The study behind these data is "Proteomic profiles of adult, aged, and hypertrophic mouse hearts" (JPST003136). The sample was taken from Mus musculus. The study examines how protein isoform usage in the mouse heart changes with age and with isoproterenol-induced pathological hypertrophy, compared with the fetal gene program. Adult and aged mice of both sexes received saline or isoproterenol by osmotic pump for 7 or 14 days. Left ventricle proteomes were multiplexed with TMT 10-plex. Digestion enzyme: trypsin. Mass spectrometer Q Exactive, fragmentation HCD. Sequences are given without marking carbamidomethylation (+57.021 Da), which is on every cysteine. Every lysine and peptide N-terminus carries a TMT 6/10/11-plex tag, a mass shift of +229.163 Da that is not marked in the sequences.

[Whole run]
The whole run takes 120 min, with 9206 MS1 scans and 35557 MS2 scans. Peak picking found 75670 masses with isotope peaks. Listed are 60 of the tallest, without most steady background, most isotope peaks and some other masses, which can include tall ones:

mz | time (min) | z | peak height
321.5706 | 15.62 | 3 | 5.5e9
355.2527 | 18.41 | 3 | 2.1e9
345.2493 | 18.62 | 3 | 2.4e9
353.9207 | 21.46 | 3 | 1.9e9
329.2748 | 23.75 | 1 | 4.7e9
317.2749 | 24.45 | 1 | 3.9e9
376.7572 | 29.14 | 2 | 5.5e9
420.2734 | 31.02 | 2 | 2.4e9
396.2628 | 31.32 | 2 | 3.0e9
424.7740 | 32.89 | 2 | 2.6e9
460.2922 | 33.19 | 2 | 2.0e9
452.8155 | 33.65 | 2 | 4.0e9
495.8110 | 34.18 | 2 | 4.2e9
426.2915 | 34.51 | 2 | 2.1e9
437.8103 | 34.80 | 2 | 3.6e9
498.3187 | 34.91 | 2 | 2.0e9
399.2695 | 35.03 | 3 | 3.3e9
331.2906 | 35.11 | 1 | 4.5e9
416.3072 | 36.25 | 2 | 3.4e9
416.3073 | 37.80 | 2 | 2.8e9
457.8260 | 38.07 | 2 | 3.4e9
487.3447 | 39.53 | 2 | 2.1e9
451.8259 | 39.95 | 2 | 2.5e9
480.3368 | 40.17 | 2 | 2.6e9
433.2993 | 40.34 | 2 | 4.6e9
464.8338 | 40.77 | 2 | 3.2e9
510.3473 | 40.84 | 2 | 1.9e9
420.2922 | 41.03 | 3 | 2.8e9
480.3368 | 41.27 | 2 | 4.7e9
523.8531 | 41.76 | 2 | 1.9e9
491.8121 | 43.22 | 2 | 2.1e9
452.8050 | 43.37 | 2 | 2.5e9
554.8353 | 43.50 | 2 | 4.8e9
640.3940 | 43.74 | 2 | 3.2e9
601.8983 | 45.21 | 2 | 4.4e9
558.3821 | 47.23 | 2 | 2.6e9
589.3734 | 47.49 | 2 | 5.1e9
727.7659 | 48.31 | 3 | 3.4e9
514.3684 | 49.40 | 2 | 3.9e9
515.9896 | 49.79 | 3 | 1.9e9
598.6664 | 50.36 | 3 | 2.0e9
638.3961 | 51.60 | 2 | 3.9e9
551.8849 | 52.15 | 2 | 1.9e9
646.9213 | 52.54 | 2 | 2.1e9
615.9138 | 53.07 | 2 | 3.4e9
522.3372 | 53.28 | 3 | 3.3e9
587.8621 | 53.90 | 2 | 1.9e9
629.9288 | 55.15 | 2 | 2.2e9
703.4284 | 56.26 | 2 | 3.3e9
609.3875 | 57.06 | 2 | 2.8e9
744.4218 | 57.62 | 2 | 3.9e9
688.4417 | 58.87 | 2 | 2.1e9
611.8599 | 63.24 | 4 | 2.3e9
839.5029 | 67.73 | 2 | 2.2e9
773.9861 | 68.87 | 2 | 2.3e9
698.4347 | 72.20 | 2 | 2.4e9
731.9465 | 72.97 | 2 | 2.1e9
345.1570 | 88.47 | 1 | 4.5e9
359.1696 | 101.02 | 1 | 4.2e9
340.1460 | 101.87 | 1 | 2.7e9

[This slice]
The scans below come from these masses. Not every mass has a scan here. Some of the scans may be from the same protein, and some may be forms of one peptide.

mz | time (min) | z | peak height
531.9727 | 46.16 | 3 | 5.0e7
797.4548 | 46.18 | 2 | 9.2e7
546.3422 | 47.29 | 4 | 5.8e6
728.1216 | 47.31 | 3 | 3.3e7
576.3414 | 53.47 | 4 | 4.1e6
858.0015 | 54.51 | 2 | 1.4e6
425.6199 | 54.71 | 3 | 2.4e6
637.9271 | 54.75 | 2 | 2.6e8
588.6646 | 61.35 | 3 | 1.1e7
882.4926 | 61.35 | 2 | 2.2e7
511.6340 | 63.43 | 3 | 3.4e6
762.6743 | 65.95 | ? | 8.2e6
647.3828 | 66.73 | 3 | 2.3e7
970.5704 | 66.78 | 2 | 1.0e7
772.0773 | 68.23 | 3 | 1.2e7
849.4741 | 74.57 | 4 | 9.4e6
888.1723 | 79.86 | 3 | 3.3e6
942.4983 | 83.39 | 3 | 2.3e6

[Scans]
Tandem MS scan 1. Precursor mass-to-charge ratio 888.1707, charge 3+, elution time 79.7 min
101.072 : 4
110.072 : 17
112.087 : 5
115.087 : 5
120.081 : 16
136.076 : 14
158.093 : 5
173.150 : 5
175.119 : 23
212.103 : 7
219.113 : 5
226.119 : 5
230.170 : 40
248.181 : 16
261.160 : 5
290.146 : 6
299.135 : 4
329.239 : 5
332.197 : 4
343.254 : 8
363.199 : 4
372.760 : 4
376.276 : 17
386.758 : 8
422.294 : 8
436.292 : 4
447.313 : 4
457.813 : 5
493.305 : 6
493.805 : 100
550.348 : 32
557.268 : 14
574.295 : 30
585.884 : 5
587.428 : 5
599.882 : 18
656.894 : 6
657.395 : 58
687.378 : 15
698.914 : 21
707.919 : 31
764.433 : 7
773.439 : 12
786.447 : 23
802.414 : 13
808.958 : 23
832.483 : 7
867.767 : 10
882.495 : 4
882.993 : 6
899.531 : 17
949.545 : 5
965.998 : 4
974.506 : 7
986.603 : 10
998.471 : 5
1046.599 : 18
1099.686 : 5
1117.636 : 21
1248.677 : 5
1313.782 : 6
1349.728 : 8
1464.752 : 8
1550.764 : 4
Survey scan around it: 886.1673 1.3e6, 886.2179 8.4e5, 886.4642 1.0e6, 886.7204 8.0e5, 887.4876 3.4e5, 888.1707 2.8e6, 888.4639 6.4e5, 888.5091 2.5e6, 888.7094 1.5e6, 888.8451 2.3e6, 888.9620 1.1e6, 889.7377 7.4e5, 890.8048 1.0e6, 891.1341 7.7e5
Ion assignments: y1+ +R (175.119), y3+ +ST (363.199), y5+ +PN (574.295), y6+ +I (687.378), y7+ +V (786.447), y8+ +L (899.531), y9+ +F (1046.599), y10+ +A (1117.636), y11+ +M (1248.677), y12+ +T (1349.728), y13+ +D (1464.752), b1+ +K (587.428), b3++ +GQ (386.758), b4++ +V (436.292), b5+ +D (986.603), b5++ (493.805), b6+ +L (1099.686), b6++ (550.348), b7++ +V (599.882), b8+ +D (1313.782), b8++ (657.395), b9++ +T (707.919), b10++ +M (773.439), b11++ +A (808.958), b12++ +F (882.495), y1-NH3+ (158.093), y5-NH3+ (557.268), b9-H2O++ (698.914), b10-H2O++ (764.433), internal PN (212.103), internal AF (219.113), internal FL (261.160), internal PNS (299.135), internal AFL (332.197), imm(Q) (101.072), imm(R-NH3) (112.087), imm(F) (120.081), cleaved tag (230.170), b12++ isotope (882.993)
ID: KGQVDLVDTMAFLVIPNSTR
Reliability: confident, 99%
Protein: Titin (Ttn, A2ASS6)

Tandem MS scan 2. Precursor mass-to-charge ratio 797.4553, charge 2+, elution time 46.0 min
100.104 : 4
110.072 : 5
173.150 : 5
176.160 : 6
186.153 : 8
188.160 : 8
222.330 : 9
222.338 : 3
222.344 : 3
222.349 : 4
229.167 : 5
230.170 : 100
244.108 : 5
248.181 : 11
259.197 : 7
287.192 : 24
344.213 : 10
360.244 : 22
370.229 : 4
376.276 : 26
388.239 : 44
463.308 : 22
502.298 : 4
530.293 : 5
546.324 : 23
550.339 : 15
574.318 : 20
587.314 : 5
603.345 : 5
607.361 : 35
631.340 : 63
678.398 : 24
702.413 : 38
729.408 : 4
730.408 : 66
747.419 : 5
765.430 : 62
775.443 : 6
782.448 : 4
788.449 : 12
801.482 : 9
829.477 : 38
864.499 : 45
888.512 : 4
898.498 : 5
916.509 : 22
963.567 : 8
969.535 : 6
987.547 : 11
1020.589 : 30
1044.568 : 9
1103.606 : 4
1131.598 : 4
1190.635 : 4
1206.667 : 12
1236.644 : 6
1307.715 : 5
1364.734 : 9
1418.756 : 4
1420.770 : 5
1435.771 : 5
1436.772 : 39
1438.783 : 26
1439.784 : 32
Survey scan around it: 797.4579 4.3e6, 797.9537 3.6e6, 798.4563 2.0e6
Ion assignments: y1+ +K (376.276), y2+ +S (463.308), y3+ +S (550.339), y4+ +G (607.361), y5+ +A (678.398), y6+ +S (765.430), y7+ +V (864.499), y8+ +V (963.567), y9+ +G (1020.589), y10+ +W (1206.667), y11+ +T (1307.715), b1+ +G (287.192), b2+ +T (388.239), b3+ +W (574.318), b4+ +G (631.340), b5+ +V (730.408), b6+ +V (829.477), b7+ +S (916.509), b8+ +A (987.547), b9+ +G (1044.568), b10+ +S (1131.598), y6-H2O+ (747.419), b2-H2O+ (370.229), b7-H2O+ (898.498), b8-H2O+ (969.535), a1+ (259.197), a2+ (360.244), a3+ (546.324), a4+ (603.345), a5+ (702.413), a6+ (801.482), a7+ (888.512), a10+ (1103.606), prec-H2O++ (788.449), internal WG (244.108), cleaved tag (230.170)
ID: GTWGVVSAGSSK
Reliability: confident, 99%
Protein: Titin (Ttn, A2ASS6)

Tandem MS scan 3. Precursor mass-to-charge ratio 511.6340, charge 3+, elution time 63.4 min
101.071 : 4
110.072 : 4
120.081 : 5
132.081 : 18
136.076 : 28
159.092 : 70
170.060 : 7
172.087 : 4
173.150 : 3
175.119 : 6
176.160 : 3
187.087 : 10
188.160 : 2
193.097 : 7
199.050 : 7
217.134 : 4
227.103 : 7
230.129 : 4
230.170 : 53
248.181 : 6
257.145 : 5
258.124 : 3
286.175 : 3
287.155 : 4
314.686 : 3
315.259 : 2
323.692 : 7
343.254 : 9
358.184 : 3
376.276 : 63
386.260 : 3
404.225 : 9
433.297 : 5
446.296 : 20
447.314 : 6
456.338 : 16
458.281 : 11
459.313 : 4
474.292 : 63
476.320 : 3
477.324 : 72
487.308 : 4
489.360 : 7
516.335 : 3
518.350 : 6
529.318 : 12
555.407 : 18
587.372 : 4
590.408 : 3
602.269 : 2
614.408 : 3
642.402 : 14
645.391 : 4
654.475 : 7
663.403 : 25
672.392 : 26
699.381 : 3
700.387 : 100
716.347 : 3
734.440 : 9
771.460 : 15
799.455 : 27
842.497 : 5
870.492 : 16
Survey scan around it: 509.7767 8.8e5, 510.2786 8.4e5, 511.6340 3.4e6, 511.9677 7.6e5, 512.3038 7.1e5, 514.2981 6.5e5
Ion assignments: y1+ +K (376.276), y2+ +T (477.324), y3+ +W (663.403), y4+ +A (734.440), b2+ +PF (474.292), b4+ +PE (700.387), b5+ +V (799.455), b6+ +A (870.492), y2-H2O+ (459.313), y3-H2O+ (645.391), y3-NH3++ (323.692), a2+ (446.296), a4+ (672.392), a5+ (771.460), a6+ (842.497), internal PE (227.103), internal AW-CO (230.129), internal AW (258.124), imm(F) (120.081), imm(W) (159.092), cleaved tag (230.170)
ID: PFPEVAWTK
Reliability: confident, 99%
Protein: Titin (Ttn, A2ASS6)

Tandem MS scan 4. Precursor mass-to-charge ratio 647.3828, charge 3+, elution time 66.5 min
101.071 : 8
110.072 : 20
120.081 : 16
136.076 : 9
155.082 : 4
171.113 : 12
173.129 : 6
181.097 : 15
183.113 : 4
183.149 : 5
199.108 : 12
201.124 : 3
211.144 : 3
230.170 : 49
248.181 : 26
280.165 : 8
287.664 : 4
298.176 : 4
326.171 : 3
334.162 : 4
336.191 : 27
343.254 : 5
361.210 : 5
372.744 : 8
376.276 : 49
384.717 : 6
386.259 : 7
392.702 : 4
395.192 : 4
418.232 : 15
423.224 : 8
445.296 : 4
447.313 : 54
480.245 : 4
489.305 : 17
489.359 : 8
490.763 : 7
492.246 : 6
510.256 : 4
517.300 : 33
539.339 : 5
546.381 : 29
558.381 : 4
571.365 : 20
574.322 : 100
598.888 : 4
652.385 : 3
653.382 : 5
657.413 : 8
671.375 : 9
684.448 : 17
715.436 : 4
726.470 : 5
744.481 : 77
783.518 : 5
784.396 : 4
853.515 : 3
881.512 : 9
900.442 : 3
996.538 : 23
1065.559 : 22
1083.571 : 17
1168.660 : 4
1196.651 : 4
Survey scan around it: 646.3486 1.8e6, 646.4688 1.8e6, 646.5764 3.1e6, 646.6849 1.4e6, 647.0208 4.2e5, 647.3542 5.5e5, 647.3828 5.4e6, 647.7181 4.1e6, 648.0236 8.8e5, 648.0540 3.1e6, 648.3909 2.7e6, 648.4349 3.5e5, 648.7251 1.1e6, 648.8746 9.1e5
Ion assignments: y1+ +K (376.276), y2+ +A (447.313), y3+ +V (546.381), y5+ +PT (744.481), y5++ (372.744), b1+ +M (361.210), b2+ +G (418.232), b3+ +V (517.300), b4+ +G (574.322), b5+ +P (671.375), b7+ +PL (881.512), b8+ +D (996.538), b9+ +S (1083.571), b10+ +I (1196.651), y5-H2O+ (726.470), b9-H2O+ (1065.559), a3+ (489.305), a7+ (853.515), a10+ (1168.660), internal GP (155.082), internal VA (171.113), internal SI-CO (173.129), internal PT-H2O (181.097), internal SI-H2O (183.113), internal PL-CO (183.149), internal PT (199.108), internal SI (201.124), internal PL (211.144), internal SIP-H2O (280.165), internal SIP (298.176), internal PLD (326.171), internal PPLD (423.224), internal PPLDS (510.256), cleaved tag (230.170)
ID: MGVGPPLDSIPTVAK
Reliability: confident, 99%
Protein: Titin (Ttn, A2ASS6)

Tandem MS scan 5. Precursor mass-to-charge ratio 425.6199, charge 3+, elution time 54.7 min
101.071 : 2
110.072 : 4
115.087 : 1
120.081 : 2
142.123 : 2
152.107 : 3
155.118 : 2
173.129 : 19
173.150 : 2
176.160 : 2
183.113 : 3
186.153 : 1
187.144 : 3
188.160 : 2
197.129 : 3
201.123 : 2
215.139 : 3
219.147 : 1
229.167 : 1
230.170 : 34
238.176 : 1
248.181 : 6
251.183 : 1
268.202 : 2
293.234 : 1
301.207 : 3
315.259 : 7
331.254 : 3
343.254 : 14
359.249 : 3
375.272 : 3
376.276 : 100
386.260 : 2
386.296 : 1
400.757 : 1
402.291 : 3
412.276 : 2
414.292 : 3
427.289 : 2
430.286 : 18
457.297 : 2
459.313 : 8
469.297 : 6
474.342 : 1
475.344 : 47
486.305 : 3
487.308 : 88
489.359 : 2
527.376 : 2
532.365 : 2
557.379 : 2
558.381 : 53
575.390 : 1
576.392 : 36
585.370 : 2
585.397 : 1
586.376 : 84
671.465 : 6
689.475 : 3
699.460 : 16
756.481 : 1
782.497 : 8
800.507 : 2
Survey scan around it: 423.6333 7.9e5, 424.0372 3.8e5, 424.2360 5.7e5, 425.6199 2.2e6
Ion assignments: y1+ +K (376.276), y2+ +V (475.344), y2++ (238.176), y3+ +T (576.392), y4+ +L (689.475), b1+ +L (343.254), b2+ +S (430.286), b3+ +G (487.308), b4+ +V (586.376), b5+ +L (699.460), b6+ +T (800.507), y1-NH3+ (359.249), y3-H2O+ (558.381), y4-H2O+ (671.465), y5-NH3++ (386.260), b2-H2O+ (412.276), b3-H2O+ (469.297), b6-H2O+ (782.497), a1+ (315.259), a2+ (402.291), a3+ (459.313), internal TV-CO (173.129), internal TV-H2O (183.113), internal LT-CO (187.144), internal LT-H2O (197.129), internal TV (201.123), internal LT (215.139), cleaved tag (230.170)
ID: LSGVLTVK
Reliability: confident, 99%
Protein: Titin (Ttn, A2ASS6)

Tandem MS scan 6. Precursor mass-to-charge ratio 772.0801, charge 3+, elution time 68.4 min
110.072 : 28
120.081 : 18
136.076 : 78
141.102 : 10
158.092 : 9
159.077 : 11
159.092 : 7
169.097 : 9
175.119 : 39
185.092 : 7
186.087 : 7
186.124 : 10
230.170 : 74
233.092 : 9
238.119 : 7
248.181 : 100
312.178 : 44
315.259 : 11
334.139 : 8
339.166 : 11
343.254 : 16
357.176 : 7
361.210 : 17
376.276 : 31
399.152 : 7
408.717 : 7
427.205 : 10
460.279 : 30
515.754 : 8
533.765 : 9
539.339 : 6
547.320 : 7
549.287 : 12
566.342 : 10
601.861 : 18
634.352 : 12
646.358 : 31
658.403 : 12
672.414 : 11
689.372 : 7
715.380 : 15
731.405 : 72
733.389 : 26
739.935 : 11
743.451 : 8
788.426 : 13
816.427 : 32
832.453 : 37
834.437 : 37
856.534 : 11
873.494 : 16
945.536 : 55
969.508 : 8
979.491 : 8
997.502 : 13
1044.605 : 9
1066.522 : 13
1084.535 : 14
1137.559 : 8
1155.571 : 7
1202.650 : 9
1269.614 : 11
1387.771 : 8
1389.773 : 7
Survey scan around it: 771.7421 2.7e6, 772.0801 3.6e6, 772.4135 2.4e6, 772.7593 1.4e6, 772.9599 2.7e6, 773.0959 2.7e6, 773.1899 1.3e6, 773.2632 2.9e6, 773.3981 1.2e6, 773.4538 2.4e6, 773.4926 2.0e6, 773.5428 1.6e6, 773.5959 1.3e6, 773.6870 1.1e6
Ion assignments: y1+ +R (175.119), y5+ (547.320), y6+ +S (634.352), y7+ +P (731.405), y8+ +T (832.453), y9+ +L (945.536), y10+ +V (1044.605), b1+ +M (361.210), b2+ +V (460.279), b3+ +W (646.358), b4+ +S (733.389), b5+ +T (834.437), b6+ +Y (997.502), b7+ +S (1084.535), b8+ +A (1155.571), b9+ +N (1269.614), y1-NH3+ (158.092), b4-H2O+ (715.380), b5-H2O+ (816.427), b6-H2O+ (979.491), b7-H2O+ (1066.522), b8-H2O+ (1137.559), a6+ (969.508), internal SA (159.077), internal PS (185.092), internal AN (186.087), internal TPSA (357.176), imm(Y) (136.076), imm(W) (159.092), cleaved tag (230.170)
ID: MVWSTYSANVLTPSATVTR as its M+1 isotope
Reliability: confident, 99%
Protein: Titin (Ttn, A2ASS6)

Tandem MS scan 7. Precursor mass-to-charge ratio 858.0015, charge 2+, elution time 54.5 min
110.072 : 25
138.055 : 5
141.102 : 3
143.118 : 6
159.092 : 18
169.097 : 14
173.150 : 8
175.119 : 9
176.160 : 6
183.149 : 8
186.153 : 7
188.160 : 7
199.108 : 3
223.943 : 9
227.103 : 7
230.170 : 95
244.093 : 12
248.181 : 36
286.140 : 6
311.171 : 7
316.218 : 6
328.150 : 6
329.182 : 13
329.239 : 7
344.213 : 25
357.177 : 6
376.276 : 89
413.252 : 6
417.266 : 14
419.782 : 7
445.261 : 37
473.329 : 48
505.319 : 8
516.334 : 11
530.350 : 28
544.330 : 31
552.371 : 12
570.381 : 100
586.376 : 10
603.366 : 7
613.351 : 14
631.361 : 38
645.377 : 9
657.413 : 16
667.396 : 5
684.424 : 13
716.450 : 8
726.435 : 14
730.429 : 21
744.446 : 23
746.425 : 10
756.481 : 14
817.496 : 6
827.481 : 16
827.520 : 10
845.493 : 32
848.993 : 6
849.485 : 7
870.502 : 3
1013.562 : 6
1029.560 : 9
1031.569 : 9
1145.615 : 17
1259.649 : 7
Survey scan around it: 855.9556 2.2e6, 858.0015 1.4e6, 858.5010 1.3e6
Ion assignments: y1+ +K (376.276), y2+ +P (473.329), y3+ +P (570.381), y4+ +N (684.424), y5+ +W (870.502), b1+ +N (344.213), b2+ +T (445.261), b3+ +V (544.330), b4+ +S (631.361), b5+ +L (744.446), b6+ +T (845.493), b7+ +W (1031.569), b8+ +N (1145.615), y3-H2O+ (552.371), y4-NH3+ (667.396), b4-H2O+ (613.351), b5-H2O+ (726.435), b6-H2O+ (827.481), b7-H2O+ (1013.562), a1+ (316.218), a2+ (417.266), a3+ (516.334), a4+ (603.366), a5+ (716.450), a6+ (817.496), prec-H2O++ (848.993), prec-NH3++ (849.485), imm(W) (159.092), cleaved tag (230.170)
ID: NTVSLTWNPPK
Reliability: confident, 99%
Protein: Titin (Ttn, A2ASS6)

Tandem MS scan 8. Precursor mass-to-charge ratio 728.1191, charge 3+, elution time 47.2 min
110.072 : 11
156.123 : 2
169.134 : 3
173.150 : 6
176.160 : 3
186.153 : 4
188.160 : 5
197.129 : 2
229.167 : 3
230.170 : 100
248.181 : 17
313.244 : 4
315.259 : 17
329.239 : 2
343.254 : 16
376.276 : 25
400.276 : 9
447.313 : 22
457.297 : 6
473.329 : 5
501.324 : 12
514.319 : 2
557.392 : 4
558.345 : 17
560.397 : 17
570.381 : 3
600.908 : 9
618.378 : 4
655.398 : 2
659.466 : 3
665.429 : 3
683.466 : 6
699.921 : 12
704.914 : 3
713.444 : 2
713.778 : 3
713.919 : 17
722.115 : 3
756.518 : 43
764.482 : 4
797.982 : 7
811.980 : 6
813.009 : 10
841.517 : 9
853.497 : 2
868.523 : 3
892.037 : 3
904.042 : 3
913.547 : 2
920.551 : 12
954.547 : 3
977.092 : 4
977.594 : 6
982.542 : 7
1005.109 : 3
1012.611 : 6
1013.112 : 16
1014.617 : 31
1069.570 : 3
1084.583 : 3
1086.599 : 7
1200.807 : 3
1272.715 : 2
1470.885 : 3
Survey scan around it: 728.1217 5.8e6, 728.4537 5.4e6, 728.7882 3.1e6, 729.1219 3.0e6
Ion assignments: y1+ +K (376.276), y2+ +A (447.313), y3+ +I (560.397), y4+ +V (659.466), y5+ +P (756.518), y6++ +K (557.392), y7+ +S (1200.807), y7++ (600.908), y8++ +E (665.429), y10++ +PT (764.482), y11++ +P (813.009), y12++ +G (841.517), y13++ +T (892.037), y14++ +G (920.551), b1+ +I (343.254), b2+ +G (400.276), b3+ +T (501.324), b4+ +G (558.345), b5+ +P (655.398), b7+ +PT (853.497), b8+ +E (982.542), b9+ +S (1069.570), b10++ +K (713.919), b12++ +PV (811.980), b13++ +I (868.523), b14++ +A (904.042), b10-H2O++ (704.914), a1+ (315.259), a3+ (473.329), a8+ (954.547), prec-H2O+++ (722.115), internal PV-CO (169.134), internal PV (197.129), cleaved tag (230.170)
ID: IGTGPPTESKPVIAK
Reliability: confident, 99%
Protein: Titin (Ttn, A2ASS6)

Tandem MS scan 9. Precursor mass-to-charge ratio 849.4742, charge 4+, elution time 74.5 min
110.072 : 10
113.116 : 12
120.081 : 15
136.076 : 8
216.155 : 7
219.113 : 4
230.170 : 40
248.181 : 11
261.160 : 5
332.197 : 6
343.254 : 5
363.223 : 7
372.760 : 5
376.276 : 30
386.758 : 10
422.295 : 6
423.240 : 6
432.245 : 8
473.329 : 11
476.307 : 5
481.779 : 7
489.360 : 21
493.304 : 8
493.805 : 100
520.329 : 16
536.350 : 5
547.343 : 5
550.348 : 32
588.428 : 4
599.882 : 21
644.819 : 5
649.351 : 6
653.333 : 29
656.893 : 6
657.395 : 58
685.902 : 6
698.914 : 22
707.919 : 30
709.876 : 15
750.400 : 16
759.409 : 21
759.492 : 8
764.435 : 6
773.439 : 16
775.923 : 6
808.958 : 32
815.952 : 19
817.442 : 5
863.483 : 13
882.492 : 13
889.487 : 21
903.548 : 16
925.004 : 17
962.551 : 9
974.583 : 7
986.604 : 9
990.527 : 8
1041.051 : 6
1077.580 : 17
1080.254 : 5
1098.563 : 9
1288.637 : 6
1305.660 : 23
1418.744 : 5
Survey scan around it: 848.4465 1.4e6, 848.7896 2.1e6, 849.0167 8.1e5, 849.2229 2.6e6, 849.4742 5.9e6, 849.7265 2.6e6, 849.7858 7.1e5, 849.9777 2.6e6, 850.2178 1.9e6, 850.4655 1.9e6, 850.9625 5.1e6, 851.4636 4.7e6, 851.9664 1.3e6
Ion assignments: y1+ +K (376.276), y3+ +SG (520.329), y10+ (1305.660), y10++ (653.333), y11+ +I (1418.744), y11++ (709.876), y12++ +V (759.409), y13++ +L (815.952), y14++ +F (889.487), y15++ +A (925.004), y16++ +M (990.527), y17++ +T (1041.051), y18++ +D (1098.563), b3++ +KGQ (386.758), b5+ +VD (986.604), b5++ (493.805), b6++ +L (550.348), b7++ +V (599.882), b8++ +D (657.395), b9++ +T (707.919), b10++ +M (773.439), b11++ +A (808.958), b12++ +F (882.492), y10-NH3+ (1288.637), y10-NH3++ (644.819), y12-H2O++ (750.400), b9-H2O++ (698.914), b10-H2O++ (764.435), internal AF (219.113), internal FL (261.160), internal AFL (332.197), imm(F) (120.081), cleaved tag (230.170)
ID: KGQVDLVDTMAFLVIPNSTRDDSGK as its M+1 isotope
Reliability: confident, 99%
Protein: Titin (Ttn, A2ASS6)

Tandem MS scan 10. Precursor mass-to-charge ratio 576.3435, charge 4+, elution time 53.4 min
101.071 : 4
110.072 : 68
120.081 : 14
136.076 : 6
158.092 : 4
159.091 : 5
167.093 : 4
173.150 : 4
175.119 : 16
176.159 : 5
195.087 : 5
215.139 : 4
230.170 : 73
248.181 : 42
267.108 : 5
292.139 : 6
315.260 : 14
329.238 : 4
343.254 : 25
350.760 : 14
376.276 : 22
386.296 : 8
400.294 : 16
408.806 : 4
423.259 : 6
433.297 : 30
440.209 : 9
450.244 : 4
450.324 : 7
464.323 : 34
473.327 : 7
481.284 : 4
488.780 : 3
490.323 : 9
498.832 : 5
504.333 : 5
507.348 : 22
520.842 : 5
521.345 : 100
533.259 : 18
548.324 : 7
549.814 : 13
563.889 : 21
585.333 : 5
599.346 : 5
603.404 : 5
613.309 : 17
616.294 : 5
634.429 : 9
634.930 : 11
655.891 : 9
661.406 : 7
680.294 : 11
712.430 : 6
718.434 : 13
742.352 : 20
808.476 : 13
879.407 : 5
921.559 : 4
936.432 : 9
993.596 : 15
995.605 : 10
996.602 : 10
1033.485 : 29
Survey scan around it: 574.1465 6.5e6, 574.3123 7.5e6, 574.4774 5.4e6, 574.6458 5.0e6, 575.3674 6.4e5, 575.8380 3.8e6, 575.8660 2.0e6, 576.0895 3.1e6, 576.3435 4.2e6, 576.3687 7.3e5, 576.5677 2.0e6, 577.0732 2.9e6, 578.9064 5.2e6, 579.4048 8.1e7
Ion assignments: y1+ +R (175.119), y3+ +QF (450.244), y4+ +Y (613.309), y5+ +E (742.352), y6+ +H (879.407), y6++ (440.209), y7+ +G (936.432), y8+ +P (1033.485), b1+ +L (343.254), b2++ +K (350.760), b3++ +V (400.294), b4++ +Q (464.323), b5++ +N (521.345), b7++ +LL (634.429), y1-NH3+ (158.092), a1+ (315.260), internal GH-CO (167.093), internal GH (195.087), internal HE (267.108), internal PGH (292.139), imm(Q) (101.071), imm(H) (110.072), imm(F) (120.081), imm(Y) (136.076), cleaved tag (230.170), b7++ isotope (634.930)
ID: LKVQNLLPGHEYQFR as its M+2 isotope
Reliability: confident, 99%
Protein: Titin (Ttn, A2ASS6)

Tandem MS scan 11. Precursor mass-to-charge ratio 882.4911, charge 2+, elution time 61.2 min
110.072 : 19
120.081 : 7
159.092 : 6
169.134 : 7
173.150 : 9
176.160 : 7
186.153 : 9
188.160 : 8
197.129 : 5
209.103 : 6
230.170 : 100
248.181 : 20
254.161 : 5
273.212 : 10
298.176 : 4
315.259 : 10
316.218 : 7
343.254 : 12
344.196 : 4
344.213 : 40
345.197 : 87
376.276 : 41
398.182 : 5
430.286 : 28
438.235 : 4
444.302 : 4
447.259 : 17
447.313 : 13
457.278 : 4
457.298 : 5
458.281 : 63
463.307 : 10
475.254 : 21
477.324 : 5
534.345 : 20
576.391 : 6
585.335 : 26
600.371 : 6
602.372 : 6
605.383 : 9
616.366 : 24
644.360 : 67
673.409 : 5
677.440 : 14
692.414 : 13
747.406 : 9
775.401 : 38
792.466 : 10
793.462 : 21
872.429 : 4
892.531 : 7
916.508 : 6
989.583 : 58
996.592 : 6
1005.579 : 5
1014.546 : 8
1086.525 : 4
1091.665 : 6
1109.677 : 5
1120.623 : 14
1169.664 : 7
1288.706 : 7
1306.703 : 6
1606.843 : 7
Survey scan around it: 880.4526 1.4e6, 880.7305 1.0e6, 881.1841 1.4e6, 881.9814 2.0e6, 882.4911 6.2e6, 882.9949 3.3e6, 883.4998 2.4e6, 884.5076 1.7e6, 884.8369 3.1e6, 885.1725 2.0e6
Ion assignments: y1+ +K (376.276), y2+ +A (447.313), y3+ +S (534.345), y4+ +A (605.383), y5+ +S (692.414), y6+ +T (793.462), y7+ +V (892.531), y8+ +P (989.583), y9+ +M (1120.623), y10+ +W (1306.703), b1+ +D (345.197), b2+ +I (458.281), b3+ +W (644.360), b4+ +M (775.401), a2+ (430.286), a3+ (616.366), a4+ (747.406), internal PV-CO (169.134), internal PV (197.129), internal PVT (298.176), imm(W) (159.092), cleaved tag (230.170)
ID: DIWMPVTSASAK
Reliability: confident, 99%
Protein: Titin (Ttn, A2ASS6)

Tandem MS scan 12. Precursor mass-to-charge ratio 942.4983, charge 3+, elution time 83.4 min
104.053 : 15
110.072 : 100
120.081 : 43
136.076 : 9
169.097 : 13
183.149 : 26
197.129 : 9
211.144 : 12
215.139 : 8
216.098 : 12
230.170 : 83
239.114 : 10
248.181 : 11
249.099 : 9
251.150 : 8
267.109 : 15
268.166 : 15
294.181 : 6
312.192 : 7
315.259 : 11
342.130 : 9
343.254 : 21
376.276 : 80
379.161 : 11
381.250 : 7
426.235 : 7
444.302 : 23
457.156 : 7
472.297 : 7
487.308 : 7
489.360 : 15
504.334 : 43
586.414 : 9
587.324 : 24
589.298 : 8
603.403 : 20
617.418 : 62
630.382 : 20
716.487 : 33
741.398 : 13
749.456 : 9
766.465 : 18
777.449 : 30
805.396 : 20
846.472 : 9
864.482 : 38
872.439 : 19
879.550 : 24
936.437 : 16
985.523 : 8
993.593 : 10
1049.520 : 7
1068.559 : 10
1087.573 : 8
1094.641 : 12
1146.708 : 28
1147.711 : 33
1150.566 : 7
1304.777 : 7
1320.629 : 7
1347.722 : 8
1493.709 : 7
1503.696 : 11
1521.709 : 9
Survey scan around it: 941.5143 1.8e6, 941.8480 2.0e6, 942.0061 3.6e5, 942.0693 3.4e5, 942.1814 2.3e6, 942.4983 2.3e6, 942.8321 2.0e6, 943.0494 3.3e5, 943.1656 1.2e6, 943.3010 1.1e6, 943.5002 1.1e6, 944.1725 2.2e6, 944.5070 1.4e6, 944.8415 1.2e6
Ion assignments: y1+ +K (376.276), y2+ +Q (504.334), y3+ +I (617.418), y4+ +V (716.487), y5+ +Y (879.550), y6+ +N (993.593), y7+ +T (1094.641), y9+ +PI (1304.777), b1+ +L (343.254), b2+ +T (444.302), b3+ +W (630.382), b4+ +F (777.449), b5+ +S (864.482), b9+ (1320.629), b12+ +GGS (1521.709), y2-NH3+ (487.308), b5-H2O+ (846.472), b12-H2O+ (1503.696), a1+ (315.259), a4+ (749.456), a12+ (1493.709), internal PI-CO (183.149), internal IT-H2O (197.129), internal PI (211.144), internal IT (215.139), internal TN (216.098), internal PIT-H2O (294.181), internal PIT (312.192), internal PED (342.130), internal TNY (379.161), internal PITN (426.235), internal PEDD (457.156), internal PITNY (589.298), imm(F) (120.081), imm(Y) (136.076), cleaved tag (230.170)
ID: LTWFSPEDDGGSPITNYVIQK
Reliability: confident, 99%
Protein: Titin (Ttn, A2ASS6)
Probable co-eluting peptide: IEDM(ox)AMLTFLHEPAVLYNLK (3+), giving b2+ (472.297), y2+ (489.360), b3+ (587.324), y3+ (603.403), y4+ (766.465), b5+ (805.396), b6+ (936.437), b7+ (1049.520), y8+ (1146.708), b8+ (1150.566)

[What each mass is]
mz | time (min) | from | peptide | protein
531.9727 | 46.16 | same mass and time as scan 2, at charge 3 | GTWGVVSAGSSK | Ttn
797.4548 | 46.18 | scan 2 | GTWGVVSAGSSK | Ttn
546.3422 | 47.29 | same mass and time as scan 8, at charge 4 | IGTGPPTESKPVIAK | Ttn
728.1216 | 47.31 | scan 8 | IGTGPPTESKPVIAK | Ttn
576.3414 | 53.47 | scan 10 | LKVQNLLPGHEYQFR as its M+2 isotope | Ttn
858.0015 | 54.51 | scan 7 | NTVSLTWNPPK | Ttn
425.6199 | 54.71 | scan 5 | LSGVLTVK | Ttn
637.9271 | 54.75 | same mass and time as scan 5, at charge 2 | LSGVLTVK | Ttn
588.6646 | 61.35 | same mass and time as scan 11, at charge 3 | DIWMPVTSASAK | Ttn
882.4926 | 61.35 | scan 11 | DIWMPVTSASAK | Ttn
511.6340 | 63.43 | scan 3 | PFPEVAWTK | Ttn
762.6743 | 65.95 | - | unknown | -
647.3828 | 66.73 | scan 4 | MGVGPPLDSIPTVAK | Ttn
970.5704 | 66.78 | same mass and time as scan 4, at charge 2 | MGVGPPLDSIPTVAK | Ttn
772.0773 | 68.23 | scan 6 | MVWSTYSANVLTPSATVTR as its M+1 isotope | Ttn
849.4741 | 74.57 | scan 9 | KGQVDLVDTMAFLVIPNSTRDDSGK as its M+1 isotope | Ttn
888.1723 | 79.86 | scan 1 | KGQVDLVDTMAFLVIPNSTR | Ttn
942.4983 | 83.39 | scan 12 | LTWFSPEDDGGSPITNYVIQK | Ttn

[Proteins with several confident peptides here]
- Scans 1, 2, 3, 4, 5, 6, 7, 8, 9, 10, 11 and 12: 12 peptides of Titin (Ttn, A2ASS6). These scans cover residues 18424-18444, 18520-18530, 18746-18757, 19438-19449, 19473-19487, 19996-20003, 20018-20026, 20130-20148, 20165-20179, 20244-20258 and 20440-20464 of its 35213 residues.